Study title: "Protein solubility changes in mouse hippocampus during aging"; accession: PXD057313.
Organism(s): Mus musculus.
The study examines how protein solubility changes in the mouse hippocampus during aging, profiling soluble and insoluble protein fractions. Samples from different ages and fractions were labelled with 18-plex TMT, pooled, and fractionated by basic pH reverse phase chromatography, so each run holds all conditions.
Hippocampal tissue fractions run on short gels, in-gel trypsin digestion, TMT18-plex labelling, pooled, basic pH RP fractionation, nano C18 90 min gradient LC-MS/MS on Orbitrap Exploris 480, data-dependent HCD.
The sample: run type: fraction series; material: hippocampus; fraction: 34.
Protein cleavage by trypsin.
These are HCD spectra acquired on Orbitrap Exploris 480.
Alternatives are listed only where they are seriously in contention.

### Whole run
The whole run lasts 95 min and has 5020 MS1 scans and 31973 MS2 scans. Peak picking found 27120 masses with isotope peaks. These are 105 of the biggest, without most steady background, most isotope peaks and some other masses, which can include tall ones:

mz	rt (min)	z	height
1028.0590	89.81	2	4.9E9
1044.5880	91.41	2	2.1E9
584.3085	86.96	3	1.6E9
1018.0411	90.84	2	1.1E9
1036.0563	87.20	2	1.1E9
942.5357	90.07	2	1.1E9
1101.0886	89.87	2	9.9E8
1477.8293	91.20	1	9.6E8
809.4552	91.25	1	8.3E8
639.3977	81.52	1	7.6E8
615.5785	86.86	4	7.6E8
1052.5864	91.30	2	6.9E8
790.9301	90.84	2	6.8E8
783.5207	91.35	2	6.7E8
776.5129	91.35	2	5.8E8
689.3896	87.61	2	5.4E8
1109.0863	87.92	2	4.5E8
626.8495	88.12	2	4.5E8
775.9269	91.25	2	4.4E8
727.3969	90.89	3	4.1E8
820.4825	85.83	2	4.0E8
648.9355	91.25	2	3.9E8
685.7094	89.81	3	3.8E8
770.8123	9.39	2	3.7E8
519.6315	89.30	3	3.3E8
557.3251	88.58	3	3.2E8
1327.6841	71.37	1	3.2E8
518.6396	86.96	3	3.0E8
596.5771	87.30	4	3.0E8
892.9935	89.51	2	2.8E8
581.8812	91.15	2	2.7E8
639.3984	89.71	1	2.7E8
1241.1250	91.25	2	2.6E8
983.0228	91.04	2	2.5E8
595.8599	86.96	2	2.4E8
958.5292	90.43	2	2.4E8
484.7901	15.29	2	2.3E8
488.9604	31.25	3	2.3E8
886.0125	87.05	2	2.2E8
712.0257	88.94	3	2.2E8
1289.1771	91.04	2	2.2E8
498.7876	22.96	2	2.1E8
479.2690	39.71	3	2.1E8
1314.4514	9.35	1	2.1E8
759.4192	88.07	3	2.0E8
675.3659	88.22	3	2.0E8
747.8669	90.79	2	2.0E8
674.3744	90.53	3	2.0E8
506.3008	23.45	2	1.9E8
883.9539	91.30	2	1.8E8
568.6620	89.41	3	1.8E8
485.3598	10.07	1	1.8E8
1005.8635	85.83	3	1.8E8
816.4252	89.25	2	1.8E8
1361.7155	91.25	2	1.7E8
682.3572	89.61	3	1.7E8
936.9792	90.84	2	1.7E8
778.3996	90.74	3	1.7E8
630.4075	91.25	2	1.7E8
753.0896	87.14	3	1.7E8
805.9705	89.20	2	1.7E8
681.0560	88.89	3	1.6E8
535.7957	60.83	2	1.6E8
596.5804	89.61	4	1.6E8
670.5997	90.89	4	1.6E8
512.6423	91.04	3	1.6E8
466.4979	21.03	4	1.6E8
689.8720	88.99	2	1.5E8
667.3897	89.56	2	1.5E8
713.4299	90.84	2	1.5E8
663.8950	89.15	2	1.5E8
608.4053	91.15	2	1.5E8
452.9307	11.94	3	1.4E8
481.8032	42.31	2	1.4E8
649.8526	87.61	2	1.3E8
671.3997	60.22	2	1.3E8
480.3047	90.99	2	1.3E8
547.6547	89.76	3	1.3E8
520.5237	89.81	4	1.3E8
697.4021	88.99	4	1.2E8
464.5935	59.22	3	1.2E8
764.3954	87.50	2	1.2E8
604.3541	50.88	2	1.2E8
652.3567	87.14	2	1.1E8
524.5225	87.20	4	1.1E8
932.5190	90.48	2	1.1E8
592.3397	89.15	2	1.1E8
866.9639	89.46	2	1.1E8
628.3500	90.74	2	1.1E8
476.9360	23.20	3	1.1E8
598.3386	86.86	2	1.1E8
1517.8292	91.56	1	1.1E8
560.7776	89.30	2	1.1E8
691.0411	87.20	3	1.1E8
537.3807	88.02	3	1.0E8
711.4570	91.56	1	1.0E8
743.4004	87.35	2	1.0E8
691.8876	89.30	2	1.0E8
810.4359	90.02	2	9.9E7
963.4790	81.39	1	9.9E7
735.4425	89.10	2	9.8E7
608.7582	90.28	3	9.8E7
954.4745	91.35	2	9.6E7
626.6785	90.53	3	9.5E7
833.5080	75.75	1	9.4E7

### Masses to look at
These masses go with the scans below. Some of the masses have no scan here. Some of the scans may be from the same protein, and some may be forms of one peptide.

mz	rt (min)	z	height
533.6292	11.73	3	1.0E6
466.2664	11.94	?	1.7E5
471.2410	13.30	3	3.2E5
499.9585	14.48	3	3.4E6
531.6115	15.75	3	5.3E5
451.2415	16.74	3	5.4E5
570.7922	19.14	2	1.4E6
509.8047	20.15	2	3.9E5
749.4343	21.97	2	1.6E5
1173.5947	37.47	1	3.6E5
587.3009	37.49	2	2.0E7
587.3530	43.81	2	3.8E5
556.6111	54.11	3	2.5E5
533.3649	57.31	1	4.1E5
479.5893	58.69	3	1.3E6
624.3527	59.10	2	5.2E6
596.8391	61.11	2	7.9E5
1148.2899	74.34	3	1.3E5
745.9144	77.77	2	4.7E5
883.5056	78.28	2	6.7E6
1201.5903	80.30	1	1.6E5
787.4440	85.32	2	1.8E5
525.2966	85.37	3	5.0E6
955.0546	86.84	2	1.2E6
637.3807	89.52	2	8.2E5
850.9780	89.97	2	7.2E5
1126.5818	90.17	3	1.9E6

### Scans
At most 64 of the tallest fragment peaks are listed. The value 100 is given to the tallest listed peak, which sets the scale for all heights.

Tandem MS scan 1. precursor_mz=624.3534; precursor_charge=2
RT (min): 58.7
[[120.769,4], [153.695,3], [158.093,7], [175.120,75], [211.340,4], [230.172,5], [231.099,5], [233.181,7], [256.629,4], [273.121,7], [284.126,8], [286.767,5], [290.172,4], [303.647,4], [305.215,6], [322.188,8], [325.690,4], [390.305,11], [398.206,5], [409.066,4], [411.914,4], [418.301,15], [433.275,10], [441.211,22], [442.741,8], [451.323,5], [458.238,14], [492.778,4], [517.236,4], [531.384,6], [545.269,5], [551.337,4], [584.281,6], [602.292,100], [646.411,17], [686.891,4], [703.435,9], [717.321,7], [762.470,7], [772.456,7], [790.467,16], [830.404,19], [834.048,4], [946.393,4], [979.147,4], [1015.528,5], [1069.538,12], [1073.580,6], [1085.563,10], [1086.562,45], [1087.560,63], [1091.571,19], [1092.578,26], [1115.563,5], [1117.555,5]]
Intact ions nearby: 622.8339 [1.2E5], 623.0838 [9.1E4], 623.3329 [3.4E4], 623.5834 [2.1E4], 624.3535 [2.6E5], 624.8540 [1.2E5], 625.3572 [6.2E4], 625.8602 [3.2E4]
Interpretation: [+304.2071]-IIDGSPADR - 99%
Source protein: Membrane-associated guanylate kinase, WW and PDZ domain-containing protein 2 (Magi2, Q9WVQ1)
Matched peaks: 158.093 -> y1-NH3, 175.120 -> y1, 273.121 -> y2-NH3, 284.126 -> PAD internal, 305.215 -> whole tag, 390.305 -> a1, 418.301 -> b1, 441.211 -> y4-NH3, 458.238 -> y4, 531.384 -> b2, 545.269 -> y5, 584.281 -> y6-H2O, 602.292 -> y6, 646.411 -> b3, 703.435 -> b4, 717.321 -> y7, 762.470 -> a5, 772.456 -> b5-H2O, 790.467 -> b5, 830.404 -> y8, 1073.580 -> b8

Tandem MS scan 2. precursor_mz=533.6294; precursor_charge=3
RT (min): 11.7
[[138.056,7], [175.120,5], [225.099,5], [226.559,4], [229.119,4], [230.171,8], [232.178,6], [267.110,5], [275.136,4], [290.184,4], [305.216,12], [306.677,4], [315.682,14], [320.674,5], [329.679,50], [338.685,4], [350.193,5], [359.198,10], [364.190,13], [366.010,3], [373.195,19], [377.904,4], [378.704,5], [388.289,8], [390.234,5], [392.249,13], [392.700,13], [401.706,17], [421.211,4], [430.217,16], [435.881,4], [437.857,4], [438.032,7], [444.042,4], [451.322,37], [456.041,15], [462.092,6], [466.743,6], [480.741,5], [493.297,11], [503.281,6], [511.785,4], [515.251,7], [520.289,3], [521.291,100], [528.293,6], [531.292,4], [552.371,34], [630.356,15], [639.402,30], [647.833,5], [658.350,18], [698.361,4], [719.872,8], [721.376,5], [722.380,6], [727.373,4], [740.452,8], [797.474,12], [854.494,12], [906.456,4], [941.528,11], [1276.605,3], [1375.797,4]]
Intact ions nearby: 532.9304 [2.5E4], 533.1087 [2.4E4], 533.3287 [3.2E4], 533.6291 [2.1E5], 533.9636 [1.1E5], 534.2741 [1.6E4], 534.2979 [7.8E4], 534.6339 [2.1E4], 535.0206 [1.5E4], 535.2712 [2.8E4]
Interpretation: [+304.2071]-SEHSGGTSTK[+304.2071] - 99%
Source protein: Protein kinase C binding protein 1 (Zmynd8, Q80Y82)
Matched peaks: 225.099 -> HS internal, 267.110 -> EH internal, 305.216 -> whole tag, 320.674 -> b3-H2O^2, 329.679 -> b3^2, 364.190 -> b4-H2O^2, 373.195 -> b4^2, 390.234 -> y5-H2O^2, 392.249 -> b1, 392.700 -> b5-H2O^2, 401.706 -> b5^2, 421.211 -> b6-H2O^2, 430.217 -> b6^2, 451.322 -> y1, 480.741 -> b7^2, 493.297 -> a2, 503.281 -> b2-H2O, 515.251 -> b8-H2O^2, 521.291 -> b2, 552.371 -> y2, 630.356 -> a3, 639.402 -> y3, 658.350 -> b3, 727.373 -> b4-H2O, 740.452 -> y4, 797.474 -> y5, 854.494 -> y6, 941.528 -> y7

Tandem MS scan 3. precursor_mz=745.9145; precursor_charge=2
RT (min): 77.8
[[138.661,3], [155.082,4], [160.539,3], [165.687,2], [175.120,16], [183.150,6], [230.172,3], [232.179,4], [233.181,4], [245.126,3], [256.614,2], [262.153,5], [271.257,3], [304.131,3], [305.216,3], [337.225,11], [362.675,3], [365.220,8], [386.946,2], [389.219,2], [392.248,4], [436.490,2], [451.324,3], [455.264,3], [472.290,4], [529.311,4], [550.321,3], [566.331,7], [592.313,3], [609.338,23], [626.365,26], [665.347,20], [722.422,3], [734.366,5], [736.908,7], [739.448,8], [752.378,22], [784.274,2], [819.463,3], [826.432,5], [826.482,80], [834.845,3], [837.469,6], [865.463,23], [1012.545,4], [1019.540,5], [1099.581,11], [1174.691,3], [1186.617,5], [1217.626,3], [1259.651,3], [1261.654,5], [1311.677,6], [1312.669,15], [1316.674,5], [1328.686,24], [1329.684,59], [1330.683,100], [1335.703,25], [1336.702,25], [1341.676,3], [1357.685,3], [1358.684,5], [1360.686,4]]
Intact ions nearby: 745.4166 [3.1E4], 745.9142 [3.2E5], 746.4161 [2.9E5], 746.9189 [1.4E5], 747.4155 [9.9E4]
Interpretation: [+304.2071]-SSADSLPGPISR - 99%
Source protein: Nuclear receptor coactivator 5 (Ncoa5, Q91W39)
Matched peaks: 155.082 -> PG internal, 175.120 -> y1, 245.126 -> y2-NH3, 262.153 -> y2, 305.216 -> whole tag, 365.220 -> LPGP internal, 392.248 -> b1, 455.264 -> y4-NH3, 472.290 -> y4, 529.311 -> y5, 550.321 -> b3, 609.338 -> y6-NH3, 626.365 -> y6, 665.347 -> b4, 722.422 -> y7-NH3, 734.366 -> b5-H2O, 736.908 -> p-H2O^2, 739.448 -> y7, 752.378 -> b5, 826.482 -> y8, 837.469 -> a6, 865.463 -> b6, 1012.545 -> y10, 1019.540 -> b8, 1099.581 -> y11

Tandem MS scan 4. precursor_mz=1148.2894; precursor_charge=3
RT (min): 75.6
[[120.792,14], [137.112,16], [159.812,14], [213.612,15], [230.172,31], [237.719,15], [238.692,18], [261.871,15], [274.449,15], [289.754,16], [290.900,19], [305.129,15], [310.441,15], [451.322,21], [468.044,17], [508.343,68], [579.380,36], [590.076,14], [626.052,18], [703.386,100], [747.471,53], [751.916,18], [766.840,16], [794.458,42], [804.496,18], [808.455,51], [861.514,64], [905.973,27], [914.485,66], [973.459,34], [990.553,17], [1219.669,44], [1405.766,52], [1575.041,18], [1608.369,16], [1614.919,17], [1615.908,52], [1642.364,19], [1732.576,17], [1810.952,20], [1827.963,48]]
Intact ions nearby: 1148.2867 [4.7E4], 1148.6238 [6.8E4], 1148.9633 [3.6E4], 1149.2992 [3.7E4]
Interpretation: [+304.2071]-SEGHEEK[+304.2071]PLPPAQSQTQEGGPAAGK[+304.2071] - 99%
Source protein: Microtubule-associated protein 6 (Map6, Q7TSJ2)
Matched peaks: 451.322 -> y1, 508.343 -> y2, 579.380 -> y3, 703.386 -> b7^2, 747.471 -> y5, 751.916 -> b8^2, 804.496 -> y6, 808.455 -> b9^2, 861.514 -> y7, 905.973 -> y16-NH3^2, 914.485 -> y16^2, 973.459 -> b6, 990.553 -> y8, 1219.669 -> y10, 1405.766 -> b7, 1615.908 -> b9, 1810.952 -> y16-NH3, 1827.963 -> y16

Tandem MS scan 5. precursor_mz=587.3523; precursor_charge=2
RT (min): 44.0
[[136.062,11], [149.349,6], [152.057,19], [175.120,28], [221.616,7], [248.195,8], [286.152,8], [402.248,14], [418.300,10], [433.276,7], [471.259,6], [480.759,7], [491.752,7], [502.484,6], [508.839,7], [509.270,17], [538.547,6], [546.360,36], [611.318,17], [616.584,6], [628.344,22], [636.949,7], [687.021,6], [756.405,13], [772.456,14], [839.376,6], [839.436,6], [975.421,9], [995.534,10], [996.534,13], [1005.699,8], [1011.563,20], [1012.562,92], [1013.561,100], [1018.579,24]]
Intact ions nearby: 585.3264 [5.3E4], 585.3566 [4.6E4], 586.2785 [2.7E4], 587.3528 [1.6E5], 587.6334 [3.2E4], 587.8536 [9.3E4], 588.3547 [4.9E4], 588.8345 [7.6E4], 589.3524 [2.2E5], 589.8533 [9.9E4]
Interpretation: [+304.2071]-LQPEVQR - 40%
Source protein: TBC1 domain family member 24 (Tbc1d24, Q3UUG6), if the peptide is right
Matched peaks: 175.120 -> y1, 286.152 -> y2-NH3, 402.248 -> y3, 418.300 -> b1, 546.360 -> b2, 611.318 -> y5-NH3, 628.344 -> y5, 756.405 -> y6, 772.456 -> b4

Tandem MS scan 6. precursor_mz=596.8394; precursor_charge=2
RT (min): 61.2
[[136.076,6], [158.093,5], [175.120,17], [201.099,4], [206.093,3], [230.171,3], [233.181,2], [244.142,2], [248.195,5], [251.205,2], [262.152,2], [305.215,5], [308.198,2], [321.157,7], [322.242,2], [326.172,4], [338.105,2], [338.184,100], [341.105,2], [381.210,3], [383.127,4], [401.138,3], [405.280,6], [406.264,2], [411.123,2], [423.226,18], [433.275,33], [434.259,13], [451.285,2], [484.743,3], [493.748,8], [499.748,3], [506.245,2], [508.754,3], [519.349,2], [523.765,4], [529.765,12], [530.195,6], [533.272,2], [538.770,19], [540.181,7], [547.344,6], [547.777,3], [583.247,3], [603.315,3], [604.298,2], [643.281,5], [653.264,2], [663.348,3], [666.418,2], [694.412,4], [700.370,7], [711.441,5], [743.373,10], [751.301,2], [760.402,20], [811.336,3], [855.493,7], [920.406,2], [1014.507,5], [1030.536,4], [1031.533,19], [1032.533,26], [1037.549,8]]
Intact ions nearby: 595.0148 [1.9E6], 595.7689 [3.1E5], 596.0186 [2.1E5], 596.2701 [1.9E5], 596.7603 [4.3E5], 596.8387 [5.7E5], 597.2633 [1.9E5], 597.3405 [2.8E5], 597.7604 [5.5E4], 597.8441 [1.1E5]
Interpretation: [+304.2071]-QPPLDYR - 85%
Source protein: Membrane-associated guanylate kinase, WW and PDZ domain-containing protein 2 (Magi2, Q9WVQ1)
Matched peaks: 136.076 -> imm(Y), 158.093 -> y1-NH3, 175.120 -> y1, 305.215 -> whole tag, 308.198 -> PPL internal, 321.157 -> y2-NH3, 326.172 -> PLD internal, 338.184 -> y2, 405.280 -> a1, 423.226 -> PPLD internal, 433.275 -> b1, 663.348 -> y5, 743.373 -> y6-NH3, 760.402 -> y6, 855.493 -> b5

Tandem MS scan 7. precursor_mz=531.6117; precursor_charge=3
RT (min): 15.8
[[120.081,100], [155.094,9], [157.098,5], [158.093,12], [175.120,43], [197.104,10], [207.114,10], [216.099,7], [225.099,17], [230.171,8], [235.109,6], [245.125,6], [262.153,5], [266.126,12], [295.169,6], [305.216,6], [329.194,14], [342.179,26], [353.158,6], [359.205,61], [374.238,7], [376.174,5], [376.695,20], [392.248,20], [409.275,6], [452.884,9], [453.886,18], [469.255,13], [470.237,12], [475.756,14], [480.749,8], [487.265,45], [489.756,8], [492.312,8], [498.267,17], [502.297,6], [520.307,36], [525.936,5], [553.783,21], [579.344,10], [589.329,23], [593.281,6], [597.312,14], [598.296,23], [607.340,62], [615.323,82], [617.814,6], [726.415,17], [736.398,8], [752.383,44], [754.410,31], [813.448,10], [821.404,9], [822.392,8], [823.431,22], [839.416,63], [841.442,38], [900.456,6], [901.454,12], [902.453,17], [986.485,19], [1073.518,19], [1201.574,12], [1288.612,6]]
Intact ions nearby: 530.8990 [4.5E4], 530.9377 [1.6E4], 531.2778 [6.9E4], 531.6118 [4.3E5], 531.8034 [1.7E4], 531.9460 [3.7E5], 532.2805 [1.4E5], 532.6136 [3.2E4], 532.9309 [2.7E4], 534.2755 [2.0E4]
Interpretation: [+304.2071]-SQSFSHQQPSR - 99%
Source protein: Trafficking protein particle complex subunit 14 (Trappc14, Q3UTZ3)
Matched peaks: 120.081 -> imm(F), 158.093 -> y1-NH3, 175.120 -> y1, 197.104 -> SH-CO internal, 207.114 -> SF-CO internal, 216.099 -> QS internal, 225.099 -> SH internal, 235.109 -> SF internal, 245.125 -> y2-NH3, 262.153 -> y2, 266.126 -> HQ internal, 305.216 -> whole tag, 342.179 -> y3-NH3, 353.158 -> SHQ internal, 359.205 -> y3, 376.695 -> y6^2, 392.248 -> b1, 469.255 -> y4-H2O, 470.237 -> y4-NH3, 480.749 -> b6-H2O^2, 487.265 -> y4, 489.756 -> b6^2, 492.312 -> a2, 502.297 -> b2-H2O, 520.307 -> b2, 525.936 -> p-NH3^3, 553.783 -> b7^2, 579.344 -> a3, 589.329 -> b3-H2O, 597.312 -> y5-H2O, 598.296 -> y5-NH3, 607.340 -> b3, 615.323 -> y5, 617.814 -> b8^2, 726.415 -> a4, 736.398 -> b4-H2O, 752.383 -> y6, 754.410 -> b4, 813.448 -> a5, 821.404 -> y7-H2O, 822.392 -> y7-NH3, 823.431 -> b5-H2O, 839.416 -> y7, 841.442 -> b5, 986.485 -> y8, 1073.518 -> y9, 1201.574 -> y10

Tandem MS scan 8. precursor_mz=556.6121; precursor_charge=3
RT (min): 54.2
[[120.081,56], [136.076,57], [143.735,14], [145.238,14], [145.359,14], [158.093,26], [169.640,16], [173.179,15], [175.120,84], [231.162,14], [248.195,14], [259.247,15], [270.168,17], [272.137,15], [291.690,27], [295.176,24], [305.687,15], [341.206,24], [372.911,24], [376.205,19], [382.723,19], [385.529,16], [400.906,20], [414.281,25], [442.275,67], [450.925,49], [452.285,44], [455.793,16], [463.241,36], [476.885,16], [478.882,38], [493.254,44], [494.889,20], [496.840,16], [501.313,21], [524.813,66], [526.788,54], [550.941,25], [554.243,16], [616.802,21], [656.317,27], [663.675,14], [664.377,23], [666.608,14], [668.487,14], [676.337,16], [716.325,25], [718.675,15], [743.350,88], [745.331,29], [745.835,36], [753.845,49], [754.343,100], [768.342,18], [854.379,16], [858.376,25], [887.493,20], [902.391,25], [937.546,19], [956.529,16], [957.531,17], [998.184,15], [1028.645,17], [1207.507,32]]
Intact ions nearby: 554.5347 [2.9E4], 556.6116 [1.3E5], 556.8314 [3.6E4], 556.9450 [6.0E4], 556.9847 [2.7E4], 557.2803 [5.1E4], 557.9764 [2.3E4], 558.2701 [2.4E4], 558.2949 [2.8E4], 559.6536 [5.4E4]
Interpretation: [+304.2071]-RGYEDSYGFNR - 99%
Source protein: Pleckstrin homology domain-containing family A member 7 (Plekha7, Q3UIL6)
Matched peaks: 120.081 -> imm(F), 136.076 -> imm(Y), 158.093 -> y1-NH3, 175.120 -> y1, 231.162 -> b1^2, 272.137 -> y2-NH3, 341.206 -> b3^2, 463.241 -> b5^2, 493.254 -> y4, 501.313 -> b2-NH3, 616.802 -> b8^2, 656.317 -> y5, 664.377 -> b3-NH3, 743.350 -> y6, 858.376 -> y7, 1207.507 -> y10

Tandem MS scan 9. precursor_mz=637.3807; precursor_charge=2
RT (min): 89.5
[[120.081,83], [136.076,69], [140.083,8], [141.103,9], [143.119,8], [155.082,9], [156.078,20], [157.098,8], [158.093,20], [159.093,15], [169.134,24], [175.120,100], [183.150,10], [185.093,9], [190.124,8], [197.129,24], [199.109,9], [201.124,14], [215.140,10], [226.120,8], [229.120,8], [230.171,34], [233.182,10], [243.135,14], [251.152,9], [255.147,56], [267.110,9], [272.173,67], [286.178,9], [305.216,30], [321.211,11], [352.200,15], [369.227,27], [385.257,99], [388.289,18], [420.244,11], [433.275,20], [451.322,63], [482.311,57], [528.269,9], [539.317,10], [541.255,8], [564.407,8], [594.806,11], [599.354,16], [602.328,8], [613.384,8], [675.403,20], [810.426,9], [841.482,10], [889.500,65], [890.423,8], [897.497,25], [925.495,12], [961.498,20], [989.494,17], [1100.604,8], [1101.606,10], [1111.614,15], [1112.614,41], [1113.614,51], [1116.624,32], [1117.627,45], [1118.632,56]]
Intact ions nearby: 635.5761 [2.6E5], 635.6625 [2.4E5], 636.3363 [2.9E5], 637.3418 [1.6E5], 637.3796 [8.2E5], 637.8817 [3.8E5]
Interpretation: [+304.2071]-QIEVDIPR - 99%
Source protein: TBC domain-containing protein kinase-like protein (Tbck, Q8BM85)
Matched peaks: 158.093 -> y1-NH3, 175.120 -> y1, 255.147 -> y2-NH3, 272.173 -> y2, 305.216 -> whole tag, 385.257 -> y3, 433.275 -> b1, 599.354 -> y5, 675.403 -> b3, 841.482 -> y7, 889.500 -> b5

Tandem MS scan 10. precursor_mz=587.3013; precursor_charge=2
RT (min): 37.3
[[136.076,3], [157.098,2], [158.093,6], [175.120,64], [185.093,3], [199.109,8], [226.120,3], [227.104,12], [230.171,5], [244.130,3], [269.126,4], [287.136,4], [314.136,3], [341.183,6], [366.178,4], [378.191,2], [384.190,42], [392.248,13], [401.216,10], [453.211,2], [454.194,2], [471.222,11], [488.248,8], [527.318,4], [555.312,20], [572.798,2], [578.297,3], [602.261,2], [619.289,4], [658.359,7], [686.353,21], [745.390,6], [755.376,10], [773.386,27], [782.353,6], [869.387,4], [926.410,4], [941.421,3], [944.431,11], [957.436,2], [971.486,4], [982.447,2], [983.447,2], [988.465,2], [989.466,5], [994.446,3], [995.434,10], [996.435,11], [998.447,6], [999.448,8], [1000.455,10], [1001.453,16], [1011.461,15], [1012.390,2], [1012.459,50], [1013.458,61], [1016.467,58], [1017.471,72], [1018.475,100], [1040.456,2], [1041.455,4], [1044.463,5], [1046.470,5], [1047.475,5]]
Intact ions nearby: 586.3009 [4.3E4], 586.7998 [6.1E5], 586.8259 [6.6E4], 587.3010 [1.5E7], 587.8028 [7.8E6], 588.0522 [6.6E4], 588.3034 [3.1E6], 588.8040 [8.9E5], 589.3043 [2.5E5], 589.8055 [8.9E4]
Interpretation: [+304.2071]-SYMSPER - 99%
Source protein: Dual specificity mitogen-activated protein kinase kinase 2 (Map2k2, Q63932) (or a close relative)
Matched peaks: 136.076 -> imm(Y), 158.093 -> y1-NH3, 175.120 -> y1, 287.136 -> y2-NH3, 314.136 -> SPE internal, 384.190 -> y3-NH3, 392.248 -> b1, 401.216 -> y3, 471.222 -> y4-NH3, 488.248 -> y4, 527.318 -> a2, 555.312 -> b2, 578.297 -> p-H2O^2, 602.261 -> y5-NH3, 619.289 -> y5, 658.359 -> a3, 686.353 -> b3, 745.390 -> a4, 755.376 -> b4-H2O, 773.386 -> b4, 782.353 -> y6

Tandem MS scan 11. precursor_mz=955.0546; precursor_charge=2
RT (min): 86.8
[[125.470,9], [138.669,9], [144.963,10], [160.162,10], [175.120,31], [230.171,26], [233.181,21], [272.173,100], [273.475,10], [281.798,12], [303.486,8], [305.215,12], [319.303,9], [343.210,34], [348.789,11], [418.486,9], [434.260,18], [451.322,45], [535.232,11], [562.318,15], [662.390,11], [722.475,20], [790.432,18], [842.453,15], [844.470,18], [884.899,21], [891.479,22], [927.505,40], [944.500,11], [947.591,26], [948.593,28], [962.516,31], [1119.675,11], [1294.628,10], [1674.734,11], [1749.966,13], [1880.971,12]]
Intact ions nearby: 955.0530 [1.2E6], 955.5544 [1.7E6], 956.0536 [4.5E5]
Interpretation: [+304.2071]-EQVETAPQASLK[+304.2071] - 99%
Source protein: Histone-lysine N-methyltransferase NSD3 (Nsd3, Q6P2L6)
Matched peaks: 305.215 -> whole tag, 434.260 -> b1, 451.322 -> y1, 562.318 -> b2, 722.475 -> y4, 790.432 -> b4, 891.479 -> b5, 944.500 -> b6-H2O, 947.591 -> y6, 948.593 -> y6+i, 962.516 -> b6, 1119.675 -> y8

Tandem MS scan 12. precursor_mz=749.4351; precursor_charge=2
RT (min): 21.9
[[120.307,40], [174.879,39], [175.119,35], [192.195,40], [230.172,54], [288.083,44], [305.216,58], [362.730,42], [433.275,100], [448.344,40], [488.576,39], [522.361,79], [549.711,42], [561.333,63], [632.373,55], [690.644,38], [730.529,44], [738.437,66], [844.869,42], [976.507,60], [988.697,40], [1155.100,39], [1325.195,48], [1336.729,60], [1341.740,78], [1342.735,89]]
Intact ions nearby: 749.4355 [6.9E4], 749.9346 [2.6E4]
Interpretation: [+304.2071]-QQAQSEAK[+304.2071] - 98%
Source protein: Receptor-type tyrosine-protein phosphatase R (Ptprr, Q62132)
Matched peaks: 305.216 -> whole tag, 433.275 -> b1, 522.361 -> y2, 561.333 -> b2, 632.373 -> b3, 738.437 -> y4, 976.507 -> b6

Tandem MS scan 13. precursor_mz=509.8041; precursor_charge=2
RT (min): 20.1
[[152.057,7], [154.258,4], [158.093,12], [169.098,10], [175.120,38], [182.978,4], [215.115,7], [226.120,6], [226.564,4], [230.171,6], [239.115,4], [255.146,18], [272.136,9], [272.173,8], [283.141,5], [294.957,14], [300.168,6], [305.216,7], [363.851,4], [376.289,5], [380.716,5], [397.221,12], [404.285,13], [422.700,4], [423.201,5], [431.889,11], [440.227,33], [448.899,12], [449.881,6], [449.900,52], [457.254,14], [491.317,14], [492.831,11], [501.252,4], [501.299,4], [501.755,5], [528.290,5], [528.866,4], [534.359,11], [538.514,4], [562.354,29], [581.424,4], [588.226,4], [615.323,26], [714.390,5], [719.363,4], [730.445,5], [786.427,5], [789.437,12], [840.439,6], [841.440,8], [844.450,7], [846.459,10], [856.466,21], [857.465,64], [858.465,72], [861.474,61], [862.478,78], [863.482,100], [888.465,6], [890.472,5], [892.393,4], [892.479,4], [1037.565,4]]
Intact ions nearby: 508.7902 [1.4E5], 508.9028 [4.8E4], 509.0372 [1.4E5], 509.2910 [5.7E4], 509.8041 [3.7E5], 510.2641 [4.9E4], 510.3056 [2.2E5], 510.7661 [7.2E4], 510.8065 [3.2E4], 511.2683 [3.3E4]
Interpretation: [+304.2071]-VSAPAGGR - 98%
Source protein: Semaphorin-4B (Sema4b, Q62179)
Matched peaks: 158.093 -> y1-NH3, 175.120 -> y1, 215.115 -> y2-NH3, 226.120 -> PAG internal, 272.136 -> y3-NH3, 283.141 -> PAGG internal, 305.216 -> whole tag, 376.289 -> a1, 404.285 -> b1, 440.227 -> y5-NH3, 457.254 -> y5, 491.317 -> b2, 528.290 -> y6, 534.359 -> a3, 562.354 -> b3, 615.323 -> y7, 730.445 -> b5

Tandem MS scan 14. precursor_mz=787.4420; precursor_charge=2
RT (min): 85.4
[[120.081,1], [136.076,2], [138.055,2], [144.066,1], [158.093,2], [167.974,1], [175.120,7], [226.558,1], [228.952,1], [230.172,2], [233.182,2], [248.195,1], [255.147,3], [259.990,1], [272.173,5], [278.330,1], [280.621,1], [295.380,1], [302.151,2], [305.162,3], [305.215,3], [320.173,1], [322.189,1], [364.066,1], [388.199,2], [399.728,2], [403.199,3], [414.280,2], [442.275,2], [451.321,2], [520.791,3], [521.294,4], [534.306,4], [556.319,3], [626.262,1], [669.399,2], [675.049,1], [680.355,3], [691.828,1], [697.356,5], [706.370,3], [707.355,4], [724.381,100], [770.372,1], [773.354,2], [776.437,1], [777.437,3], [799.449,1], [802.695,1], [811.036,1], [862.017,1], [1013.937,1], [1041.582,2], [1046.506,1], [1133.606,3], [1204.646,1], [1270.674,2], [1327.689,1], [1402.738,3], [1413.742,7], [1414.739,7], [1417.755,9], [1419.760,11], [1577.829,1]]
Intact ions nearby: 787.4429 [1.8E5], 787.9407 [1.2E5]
Interpretation: [+304.2071]-HNIEIEYVPR - 90%
Source protein: Leucine-rich repeat and immunoglobulin-like domain-containing nogo receptor-interacting protein 1 (Lingo1, Q9D1T0)
Matched peaks: 136.076 -> imm(Y), 158.093 -> y1-NH3, 175.120 -> y1, 255.147 -> y2-NH3, 272.173 -> y2, 305.215 -> whole tag, 414.280 -> a1, 442.275 -> b1, 520.791 -> b6^2, 534.306 -> y4, 556.319 -> b2, 669.399 -> b3, 776.437 -> y6

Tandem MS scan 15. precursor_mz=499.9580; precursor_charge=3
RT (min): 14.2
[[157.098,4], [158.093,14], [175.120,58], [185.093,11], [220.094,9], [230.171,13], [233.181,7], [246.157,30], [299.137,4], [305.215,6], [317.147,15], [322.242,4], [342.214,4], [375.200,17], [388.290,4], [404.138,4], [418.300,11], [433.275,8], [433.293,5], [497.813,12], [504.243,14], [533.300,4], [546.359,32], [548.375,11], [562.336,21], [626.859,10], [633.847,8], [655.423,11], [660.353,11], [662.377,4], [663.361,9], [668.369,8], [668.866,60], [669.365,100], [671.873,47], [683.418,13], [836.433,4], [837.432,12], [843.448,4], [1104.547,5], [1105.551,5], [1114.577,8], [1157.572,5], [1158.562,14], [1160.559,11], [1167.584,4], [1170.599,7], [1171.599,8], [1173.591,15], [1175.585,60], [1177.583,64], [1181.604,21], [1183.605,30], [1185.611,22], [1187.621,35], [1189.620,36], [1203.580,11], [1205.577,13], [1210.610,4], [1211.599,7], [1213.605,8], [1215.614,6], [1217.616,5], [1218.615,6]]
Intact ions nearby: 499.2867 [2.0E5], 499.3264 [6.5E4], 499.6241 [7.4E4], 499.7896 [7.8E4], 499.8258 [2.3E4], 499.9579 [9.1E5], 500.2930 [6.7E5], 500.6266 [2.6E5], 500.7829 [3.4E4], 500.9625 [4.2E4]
Interpretation: [+304.2071]-QK[+304.2071]EEEAR - 80%; [+304.2071]-QK[+304.2071]EEAER - 15%
More than one peptide fits the precursor and some of the fragments.
Source protein: RNA demethylase ALKBH5 (Alkbh5, Q3TSG4) (or a close relative), if the peptide is right
Matched peaks for the first candidate: 158.093 -> y1-NH3, 175.120 -> y1, 246.157 -> y2, 305.215 -> whole tag, 317.147 -> y5^2, 375.200 -> y3, 433.275 -> b1, 433.293 -> b2^2, 497.813 -> b3^2, 504.243 -> y4, 533.300 -> y6^2, 562.336 -> b4^2, 626.859 -> b5^2, 662.377 -> b6^2

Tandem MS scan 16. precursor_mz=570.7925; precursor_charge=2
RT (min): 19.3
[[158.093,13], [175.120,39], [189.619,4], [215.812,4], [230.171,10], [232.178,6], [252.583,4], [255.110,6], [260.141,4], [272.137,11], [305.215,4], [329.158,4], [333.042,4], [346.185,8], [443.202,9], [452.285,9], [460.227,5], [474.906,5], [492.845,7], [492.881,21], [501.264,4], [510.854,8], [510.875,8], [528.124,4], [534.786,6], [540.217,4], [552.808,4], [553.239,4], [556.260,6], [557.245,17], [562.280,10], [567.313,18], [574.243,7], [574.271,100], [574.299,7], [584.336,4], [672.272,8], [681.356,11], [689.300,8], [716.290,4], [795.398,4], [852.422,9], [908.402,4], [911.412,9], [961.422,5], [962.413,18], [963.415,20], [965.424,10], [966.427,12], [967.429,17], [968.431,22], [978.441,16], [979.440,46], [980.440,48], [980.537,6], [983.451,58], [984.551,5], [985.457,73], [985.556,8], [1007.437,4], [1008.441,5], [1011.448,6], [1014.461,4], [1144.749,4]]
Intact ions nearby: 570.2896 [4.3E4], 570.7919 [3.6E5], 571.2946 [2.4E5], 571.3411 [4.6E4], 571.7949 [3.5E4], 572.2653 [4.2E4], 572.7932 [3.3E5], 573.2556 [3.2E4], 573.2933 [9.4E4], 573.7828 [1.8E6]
Interpretation: [+304.2071]-FDNNGNR - 99%
Source protein: Protein kinase C beta type (Prkcb, P68404)
Matched peaks: 158.093 -> y1-NH3, 175.120 -> y1, 272.137 -> y2-NH3, 305.215 -> whole tag, 329.158 -> y3-NH3, 346.185 -> y3, 443.202 -> y4-NH3, 452.285 -> b1, 460.227 -> y4, 557.245 -> y5-NH3, 562.280 -> p-NH3^2, 567.313 -> b2, 574.271 -> y5, 672.272 -> y6-NH3, 681.356 -> b3, 689.300 -> y6, 795.398 -> b4, 852.422 -> b5

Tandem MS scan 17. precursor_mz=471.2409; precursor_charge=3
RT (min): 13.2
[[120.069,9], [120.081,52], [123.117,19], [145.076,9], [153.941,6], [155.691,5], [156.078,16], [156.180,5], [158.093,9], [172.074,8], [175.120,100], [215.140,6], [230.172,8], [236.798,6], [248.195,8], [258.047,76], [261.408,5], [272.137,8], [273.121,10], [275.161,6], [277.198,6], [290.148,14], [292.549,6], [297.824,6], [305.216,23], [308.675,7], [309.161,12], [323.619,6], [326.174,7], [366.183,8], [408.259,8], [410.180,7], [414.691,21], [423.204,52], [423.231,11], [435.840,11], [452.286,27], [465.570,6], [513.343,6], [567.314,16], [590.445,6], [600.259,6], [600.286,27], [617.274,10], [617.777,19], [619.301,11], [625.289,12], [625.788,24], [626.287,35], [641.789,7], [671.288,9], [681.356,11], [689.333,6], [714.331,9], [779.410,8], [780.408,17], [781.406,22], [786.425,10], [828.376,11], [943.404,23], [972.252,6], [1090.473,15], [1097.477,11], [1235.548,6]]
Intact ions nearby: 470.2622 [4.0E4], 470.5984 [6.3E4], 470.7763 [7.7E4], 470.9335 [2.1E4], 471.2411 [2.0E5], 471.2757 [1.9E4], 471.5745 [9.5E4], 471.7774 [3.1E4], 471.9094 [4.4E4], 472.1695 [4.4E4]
Against scan 16, the neutral mass is about 271.13 Da heavier. Recurring here: that scan's b1, b2, b3 and y1.
Interpretation: [+304.2071]-FDNNGNRDR - 99%
Source protein: Protein kinase C beta type (Prkcb, P68404)
Matched peaks: 120.081 -> imm(F), 158.093 -> y1-NH3, 172.074 -> NG internal, 175.120 -> y1, 272.137 -> y2-H2O, 273.121 -> y2-NH3, 290.148 -> y2, 305.216 -> whole tag, 309.161 -> y5^2, 366.183 -> y6^2, 414.691 -> y7-NH3^2, 423.204 -> y7^2, 452.286 -> b1, 465.570 -> p-NH3^3, 567.314 -> b2, 600.286 -> y5-NH3, 619.301 -> b8^2, 681.356 -> b3, 714.331 -> y6-NH3, 828.376 -> y7-NH3, 943.404 -> y8-NH3

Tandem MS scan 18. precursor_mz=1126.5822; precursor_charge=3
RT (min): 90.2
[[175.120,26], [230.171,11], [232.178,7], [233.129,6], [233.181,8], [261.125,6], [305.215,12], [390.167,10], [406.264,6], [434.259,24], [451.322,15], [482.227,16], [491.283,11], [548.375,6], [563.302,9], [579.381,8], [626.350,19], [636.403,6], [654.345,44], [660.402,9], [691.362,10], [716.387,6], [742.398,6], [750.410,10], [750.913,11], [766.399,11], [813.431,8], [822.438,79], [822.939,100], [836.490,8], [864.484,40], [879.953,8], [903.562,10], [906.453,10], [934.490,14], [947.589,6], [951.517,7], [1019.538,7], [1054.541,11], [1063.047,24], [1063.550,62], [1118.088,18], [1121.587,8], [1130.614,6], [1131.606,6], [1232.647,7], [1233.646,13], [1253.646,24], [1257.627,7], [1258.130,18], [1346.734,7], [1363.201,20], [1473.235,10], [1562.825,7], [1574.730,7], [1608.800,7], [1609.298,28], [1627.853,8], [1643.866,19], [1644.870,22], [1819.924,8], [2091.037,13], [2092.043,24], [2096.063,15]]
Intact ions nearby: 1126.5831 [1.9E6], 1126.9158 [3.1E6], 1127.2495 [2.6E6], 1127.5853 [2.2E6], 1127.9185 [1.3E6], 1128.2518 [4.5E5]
Interpretation: [+304.2071]-EGYPLPYEPPATDGSPGPTPVPAPGPGSGRR - 90%
Source protein: Disks large-associated protein 3 (Dlgap3, Q6PFD5)
Matched peaks: 175.120 -> y1, 305.215 -> whole tag, 390.167 -> PYE internal, 406.264 -> a1, 434.259 -> b1, 482.227 -> PPATD internal, 491.283 -> b2, 626.350 -> a3, 654.345 -> b3, 750.410 -> y16^2, 750.913 -> y16^2+i, 766.399 -> y8-NH3, 813.431 -> y18-H2O^2, 822.438 -> y18^2, 822.939 -> y18^2+i, 836.490 -> a5, 864.484 -> b5, 879.953 -> y19^2, 934.490 -> y10-NH3, 951.517 -> y10, 1054.541 -> y23-NH3^2, 1063.047 -> y23^2, 1130.614 -> y12-NH3, 1253.646 -> b8, 1257.627 -> y26^2, 1258.130 -> y26^2+i, 1643.866 -> y18, 1644.870 -> y18+i

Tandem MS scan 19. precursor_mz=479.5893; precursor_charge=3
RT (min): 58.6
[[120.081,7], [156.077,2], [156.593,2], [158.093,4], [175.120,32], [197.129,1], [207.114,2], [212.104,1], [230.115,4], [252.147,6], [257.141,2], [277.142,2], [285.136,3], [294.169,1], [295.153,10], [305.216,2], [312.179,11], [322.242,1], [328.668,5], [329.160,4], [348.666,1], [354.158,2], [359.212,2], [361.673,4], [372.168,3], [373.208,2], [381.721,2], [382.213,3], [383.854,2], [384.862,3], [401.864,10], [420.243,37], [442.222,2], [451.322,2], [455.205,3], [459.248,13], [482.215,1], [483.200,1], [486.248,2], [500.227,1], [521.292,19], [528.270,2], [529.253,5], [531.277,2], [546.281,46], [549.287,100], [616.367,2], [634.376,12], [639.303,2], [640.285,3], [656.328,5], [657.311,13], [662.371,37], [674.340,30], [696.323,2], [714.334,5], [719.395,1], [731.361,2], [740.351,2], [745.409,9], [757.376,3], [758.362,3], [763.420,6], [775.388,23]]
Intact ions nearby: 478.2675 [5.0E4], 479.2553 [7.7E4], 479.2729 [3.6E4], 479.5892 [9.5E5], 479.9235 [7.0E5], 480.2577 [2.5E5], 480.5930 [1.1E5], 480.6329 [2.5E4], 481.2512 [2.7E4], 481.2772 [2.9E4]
Interpretation: [+304.2071]-DELTQSFHR - 99%
Source protein: GRB2-associated and regulator of MAPK protein (Garem1, Q3UFT3)
Matched peaks: 120.081 -> imm(F), 156.593 -> y2^2, 158.093 -> y1-NH3, 175.120 -> y1, 212.104 -> TQ-H2O internal, 230.115 -> TQ internal, 257.141 -> FH-CO internal, 285.136 -> FH internal, 294.169 -> y2-H2O, 295.153 -> y2-NH3, 305.216 -> whole tag, 312.179 -> y2, 328.668 -> y5-H2O^2, 329.160 -> y5-NH3^2, 354.158 -> SFH-H2O internal, 372.168 -> SFH internal, 420.243 -> b1, 442.222 -> y3-NH3, 459.248 -> y3, 500.227 -> QSFH internal, 521.292 -> a2, 528.270 -> y4-H2O, 529.253 -> y4-NH3, 531.277 -> b2-H2O, 546.281 -> y4, 549.287 -> b2, 634.376 -> a3, 656.328 -> y5-H2O, 657.311 -> y5-NH3, 662.371 -> b3, 674.340 -> y5, 745.409 -> b4-H2O, 757.376 -> y6-H2O, 758.362 -> y6-NH3, 763.420 -> b4, 775.388 -> y6

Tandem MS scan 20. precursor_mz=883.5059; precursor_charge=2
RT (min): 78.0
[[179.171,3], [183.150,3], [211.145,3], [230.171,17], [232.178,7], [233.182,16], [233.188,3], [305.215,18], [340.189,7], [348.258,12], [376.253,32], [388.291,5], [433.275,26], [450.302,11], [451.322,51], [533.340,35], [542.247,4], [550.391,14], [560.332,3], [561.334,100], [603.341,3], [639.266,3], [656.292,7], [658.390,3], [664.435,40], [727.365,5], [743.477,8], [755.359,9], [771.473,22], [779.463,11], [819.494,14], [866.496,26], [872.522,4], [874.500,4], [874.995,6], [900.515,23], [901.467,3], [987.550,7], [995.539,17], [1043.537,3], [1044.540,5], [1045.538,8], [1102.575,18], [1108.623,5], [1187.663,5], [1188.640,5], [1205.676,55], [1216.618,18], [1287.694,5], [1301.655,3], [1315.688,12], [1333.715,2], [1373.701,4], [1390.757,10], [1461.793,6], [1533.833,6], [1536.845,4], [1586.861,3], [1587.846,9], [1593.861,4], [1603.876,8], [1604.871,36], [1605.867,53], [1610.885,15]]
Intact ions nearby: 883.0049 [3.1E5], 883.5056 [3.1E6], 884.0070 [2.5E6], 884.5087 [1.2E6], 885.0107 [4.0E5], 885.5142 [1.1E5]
Interpretation: [+304.2071]-AGQPLESDNVK[+304.2071] - 99%
Source protein: TBC1 domain family member 24 (Tbc1d24, Q3UUG6)
Matched peaks: 183.150 -> PL-CO internal, 211.145 -> PL internal, 305.215 -> whole tag, 340.189 -> PLE internal, 348.258 -> a1, 376.253 -> b1, 433.275 -> b2, 451.322 -> y1, 533.340 -> a3, 542.247 -> PLESD internal, 550.391 -> y2, 561.334 -> b3, 603.341 -> y8^2, 656.292 -> PLESDN internal, 658.390 -> b4, 664.435 -> y3, 743.477 -> a5, 771.473 -> b5, 779.463 -> y4, 866.496 -> y5, 872.522 -> a6, 874.500 -> p-H2O^2, 874.995 -> p-NH3^2, 900.515 -> b6, 987.550 -> b7, 995.539 -> y6, 1102.575 -> b8, 1108.623 -> y7, 1187.663 -> y8-H2O, 1188.640 -> y8-NH3, 1205.676 -> y8, 1216.618 -> b9, 1287.694 -> a10, 1315.688 -> b10, 1390.757 -> y10

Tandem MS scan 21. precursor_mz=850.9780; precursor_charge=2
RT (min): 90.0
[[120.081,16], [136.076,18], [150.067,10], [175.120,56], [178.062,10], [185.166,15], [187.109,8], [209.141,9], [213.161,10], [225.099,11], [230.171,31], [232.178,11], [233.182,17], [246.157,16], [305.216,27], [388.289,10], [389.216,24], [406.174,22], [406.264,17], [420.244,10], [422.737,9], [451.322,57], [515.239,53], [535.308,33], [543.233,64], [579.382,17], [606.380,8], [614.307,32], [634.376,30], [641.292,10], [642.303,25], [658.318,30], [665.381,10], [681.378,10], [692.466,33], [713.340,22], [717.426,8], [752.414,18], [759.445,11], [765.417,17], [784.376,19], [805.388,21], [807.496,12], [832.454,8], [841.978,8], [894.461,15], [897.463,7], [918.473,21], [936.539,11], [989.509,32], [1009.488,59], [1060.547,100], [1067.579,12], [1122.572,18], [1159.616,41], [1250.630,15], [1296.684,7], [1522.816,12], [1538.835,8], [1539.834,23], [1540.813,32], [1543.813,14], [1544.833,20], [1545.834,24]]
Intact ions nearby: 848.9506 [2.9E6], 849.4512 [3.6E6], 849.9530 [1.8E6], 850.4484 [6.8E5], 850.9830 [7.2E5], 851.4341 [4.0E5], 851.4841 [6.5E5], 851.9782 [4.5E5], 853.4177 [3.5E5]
Interpretation: [+304.2071]-TEVMEDLQK[+304.2071] - 99%
Source protein: Serine/threonine-protein kinase SIK3 (Sik3, Q6P4S6)
Matched peaks: 305.216 -> whole tag, 406.264 -> b1, 451.322 -> y1, 535.308 -> b2, 579.382 -> y2, 606.380 -> a3, 634.376 -> b3, 692.466 -> y3, 765.417 -> b4, 807.496 -> y4, 841.978 -> p-H2O^2, 894.461 -> b5, 936.539 -> y5, 1009.488 -> b6, 1067.579 -> y6, 1122.572 -> b7, 1250.630 -> b8

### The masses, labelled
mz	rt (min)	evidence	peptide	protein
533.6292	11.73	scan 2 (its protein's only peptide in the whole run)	[+304.2071]-SEHSGGTSTK[+304.2071]	Zmynd8 (rests on one peptide)
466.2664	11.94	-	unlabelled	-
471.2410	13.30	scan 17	[+304.2071]-FDNNGNRDR	Prkcb
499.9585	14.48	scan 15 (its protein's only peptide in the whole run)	[+304.2071]-QK[+304.2071]EEEAR (uncertain)	Alkbh5 (or a close relative), if the peptide is right (rests on one peptide)
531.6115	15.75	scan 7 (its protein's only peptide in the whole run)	[+304.2071]-SQSFSHQQPSR	Trappc14 (rests on one peptide)
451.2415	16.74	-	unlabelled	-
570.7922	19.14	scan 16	[+304.2071]-FDNNGNR	Prkcb
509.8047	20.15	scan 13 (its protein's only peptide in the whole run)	[+304.2071]-VSAPAGGR	Sema4b (rests on one peptide)
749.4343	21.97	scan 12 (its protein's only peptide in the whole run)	[+304.2071]-QQAQSEAK[+304.2071]	Ptprr (rests on one peptide)
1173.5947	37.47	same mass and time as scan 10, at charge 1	[+304.2071]-SYMSPER	Map2k2 (or a close relative)
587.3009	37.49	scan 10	[+304.2071]-SYMSPER	Map2k2 (or a close relative)
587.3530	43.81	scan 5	[+304.2071]-LQPEVQR (only a guess)	Tbc1d24, if the peptide is right
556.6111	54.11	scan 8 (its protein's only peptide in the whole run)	[+304.2071]-RGYEDSYGFNR	Plekha7 (rests on one peptide)
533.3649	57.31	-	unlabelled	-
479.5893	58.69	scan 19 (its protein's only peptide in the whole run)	[+304.2071]-DELTQSFHR	Garem1 (rests on one peptide)
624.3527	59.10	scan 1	[+304.2071]-IIDGSPADR	Magi2
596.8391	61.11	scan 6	[+304.2071]-QPPLDYR	Magi2
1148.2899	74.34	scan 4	[+304.2071]-SEGHEEK[+304.2071]PLPPAQSQTQEGGPAAGK[+304.2071]	Map6
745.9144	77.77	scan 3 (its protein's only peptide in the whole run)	[+304.2071]-SSADSLPGPISR	Ncoa5 (rests on one peptide)
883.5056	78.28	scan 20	[+304.2071]-AGQPLESDNVK[+304.2071]	Tbc1d24
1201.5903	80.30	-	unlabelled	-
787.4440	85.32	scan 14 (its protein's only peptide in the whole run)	[+304.2071]-HNIEIEYVPR	Lingo1 (rests on one peptide)
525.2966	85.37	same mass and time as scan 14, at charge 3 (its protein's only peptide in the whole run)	[+304.2071]-HNIEIEYVPR	Lingo1 (rests on one peptide)
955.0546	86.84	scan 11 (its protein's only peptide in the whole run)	[+304.2071]-EQVETAPQASLK[+304.2071]	Nsd3 (rests on one peptide)
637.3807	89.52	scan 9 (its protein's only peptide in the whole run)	[+304.2071]-QIEVDIPR	Tbck (rests on one peptide)
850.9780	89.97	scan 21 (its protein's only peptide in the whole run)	[+304.2071]-TEVMEDLQK[+304.2071]	Sik3 (rests on one peptide)
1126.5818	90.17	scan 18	[+304.2071]-EGYPLPYEPPATDGSPGPTPVPAPGPGSGRR	Dlgap3

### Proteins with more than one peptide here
- Scans 1 and 6: 2 peptides of Membrane-associated guanylate kinase, WW and PDZ domain-containing protein 2 (Magi2, Q9WVQ1). These scans cover residues 956-964 and 1093-1099 of its 1275 residues.
- Scans 16 and 17: 2 peptides of Protein kinase C beta type (Prkcb, P68404). These scans cover residues 328-336 of its 671 residues.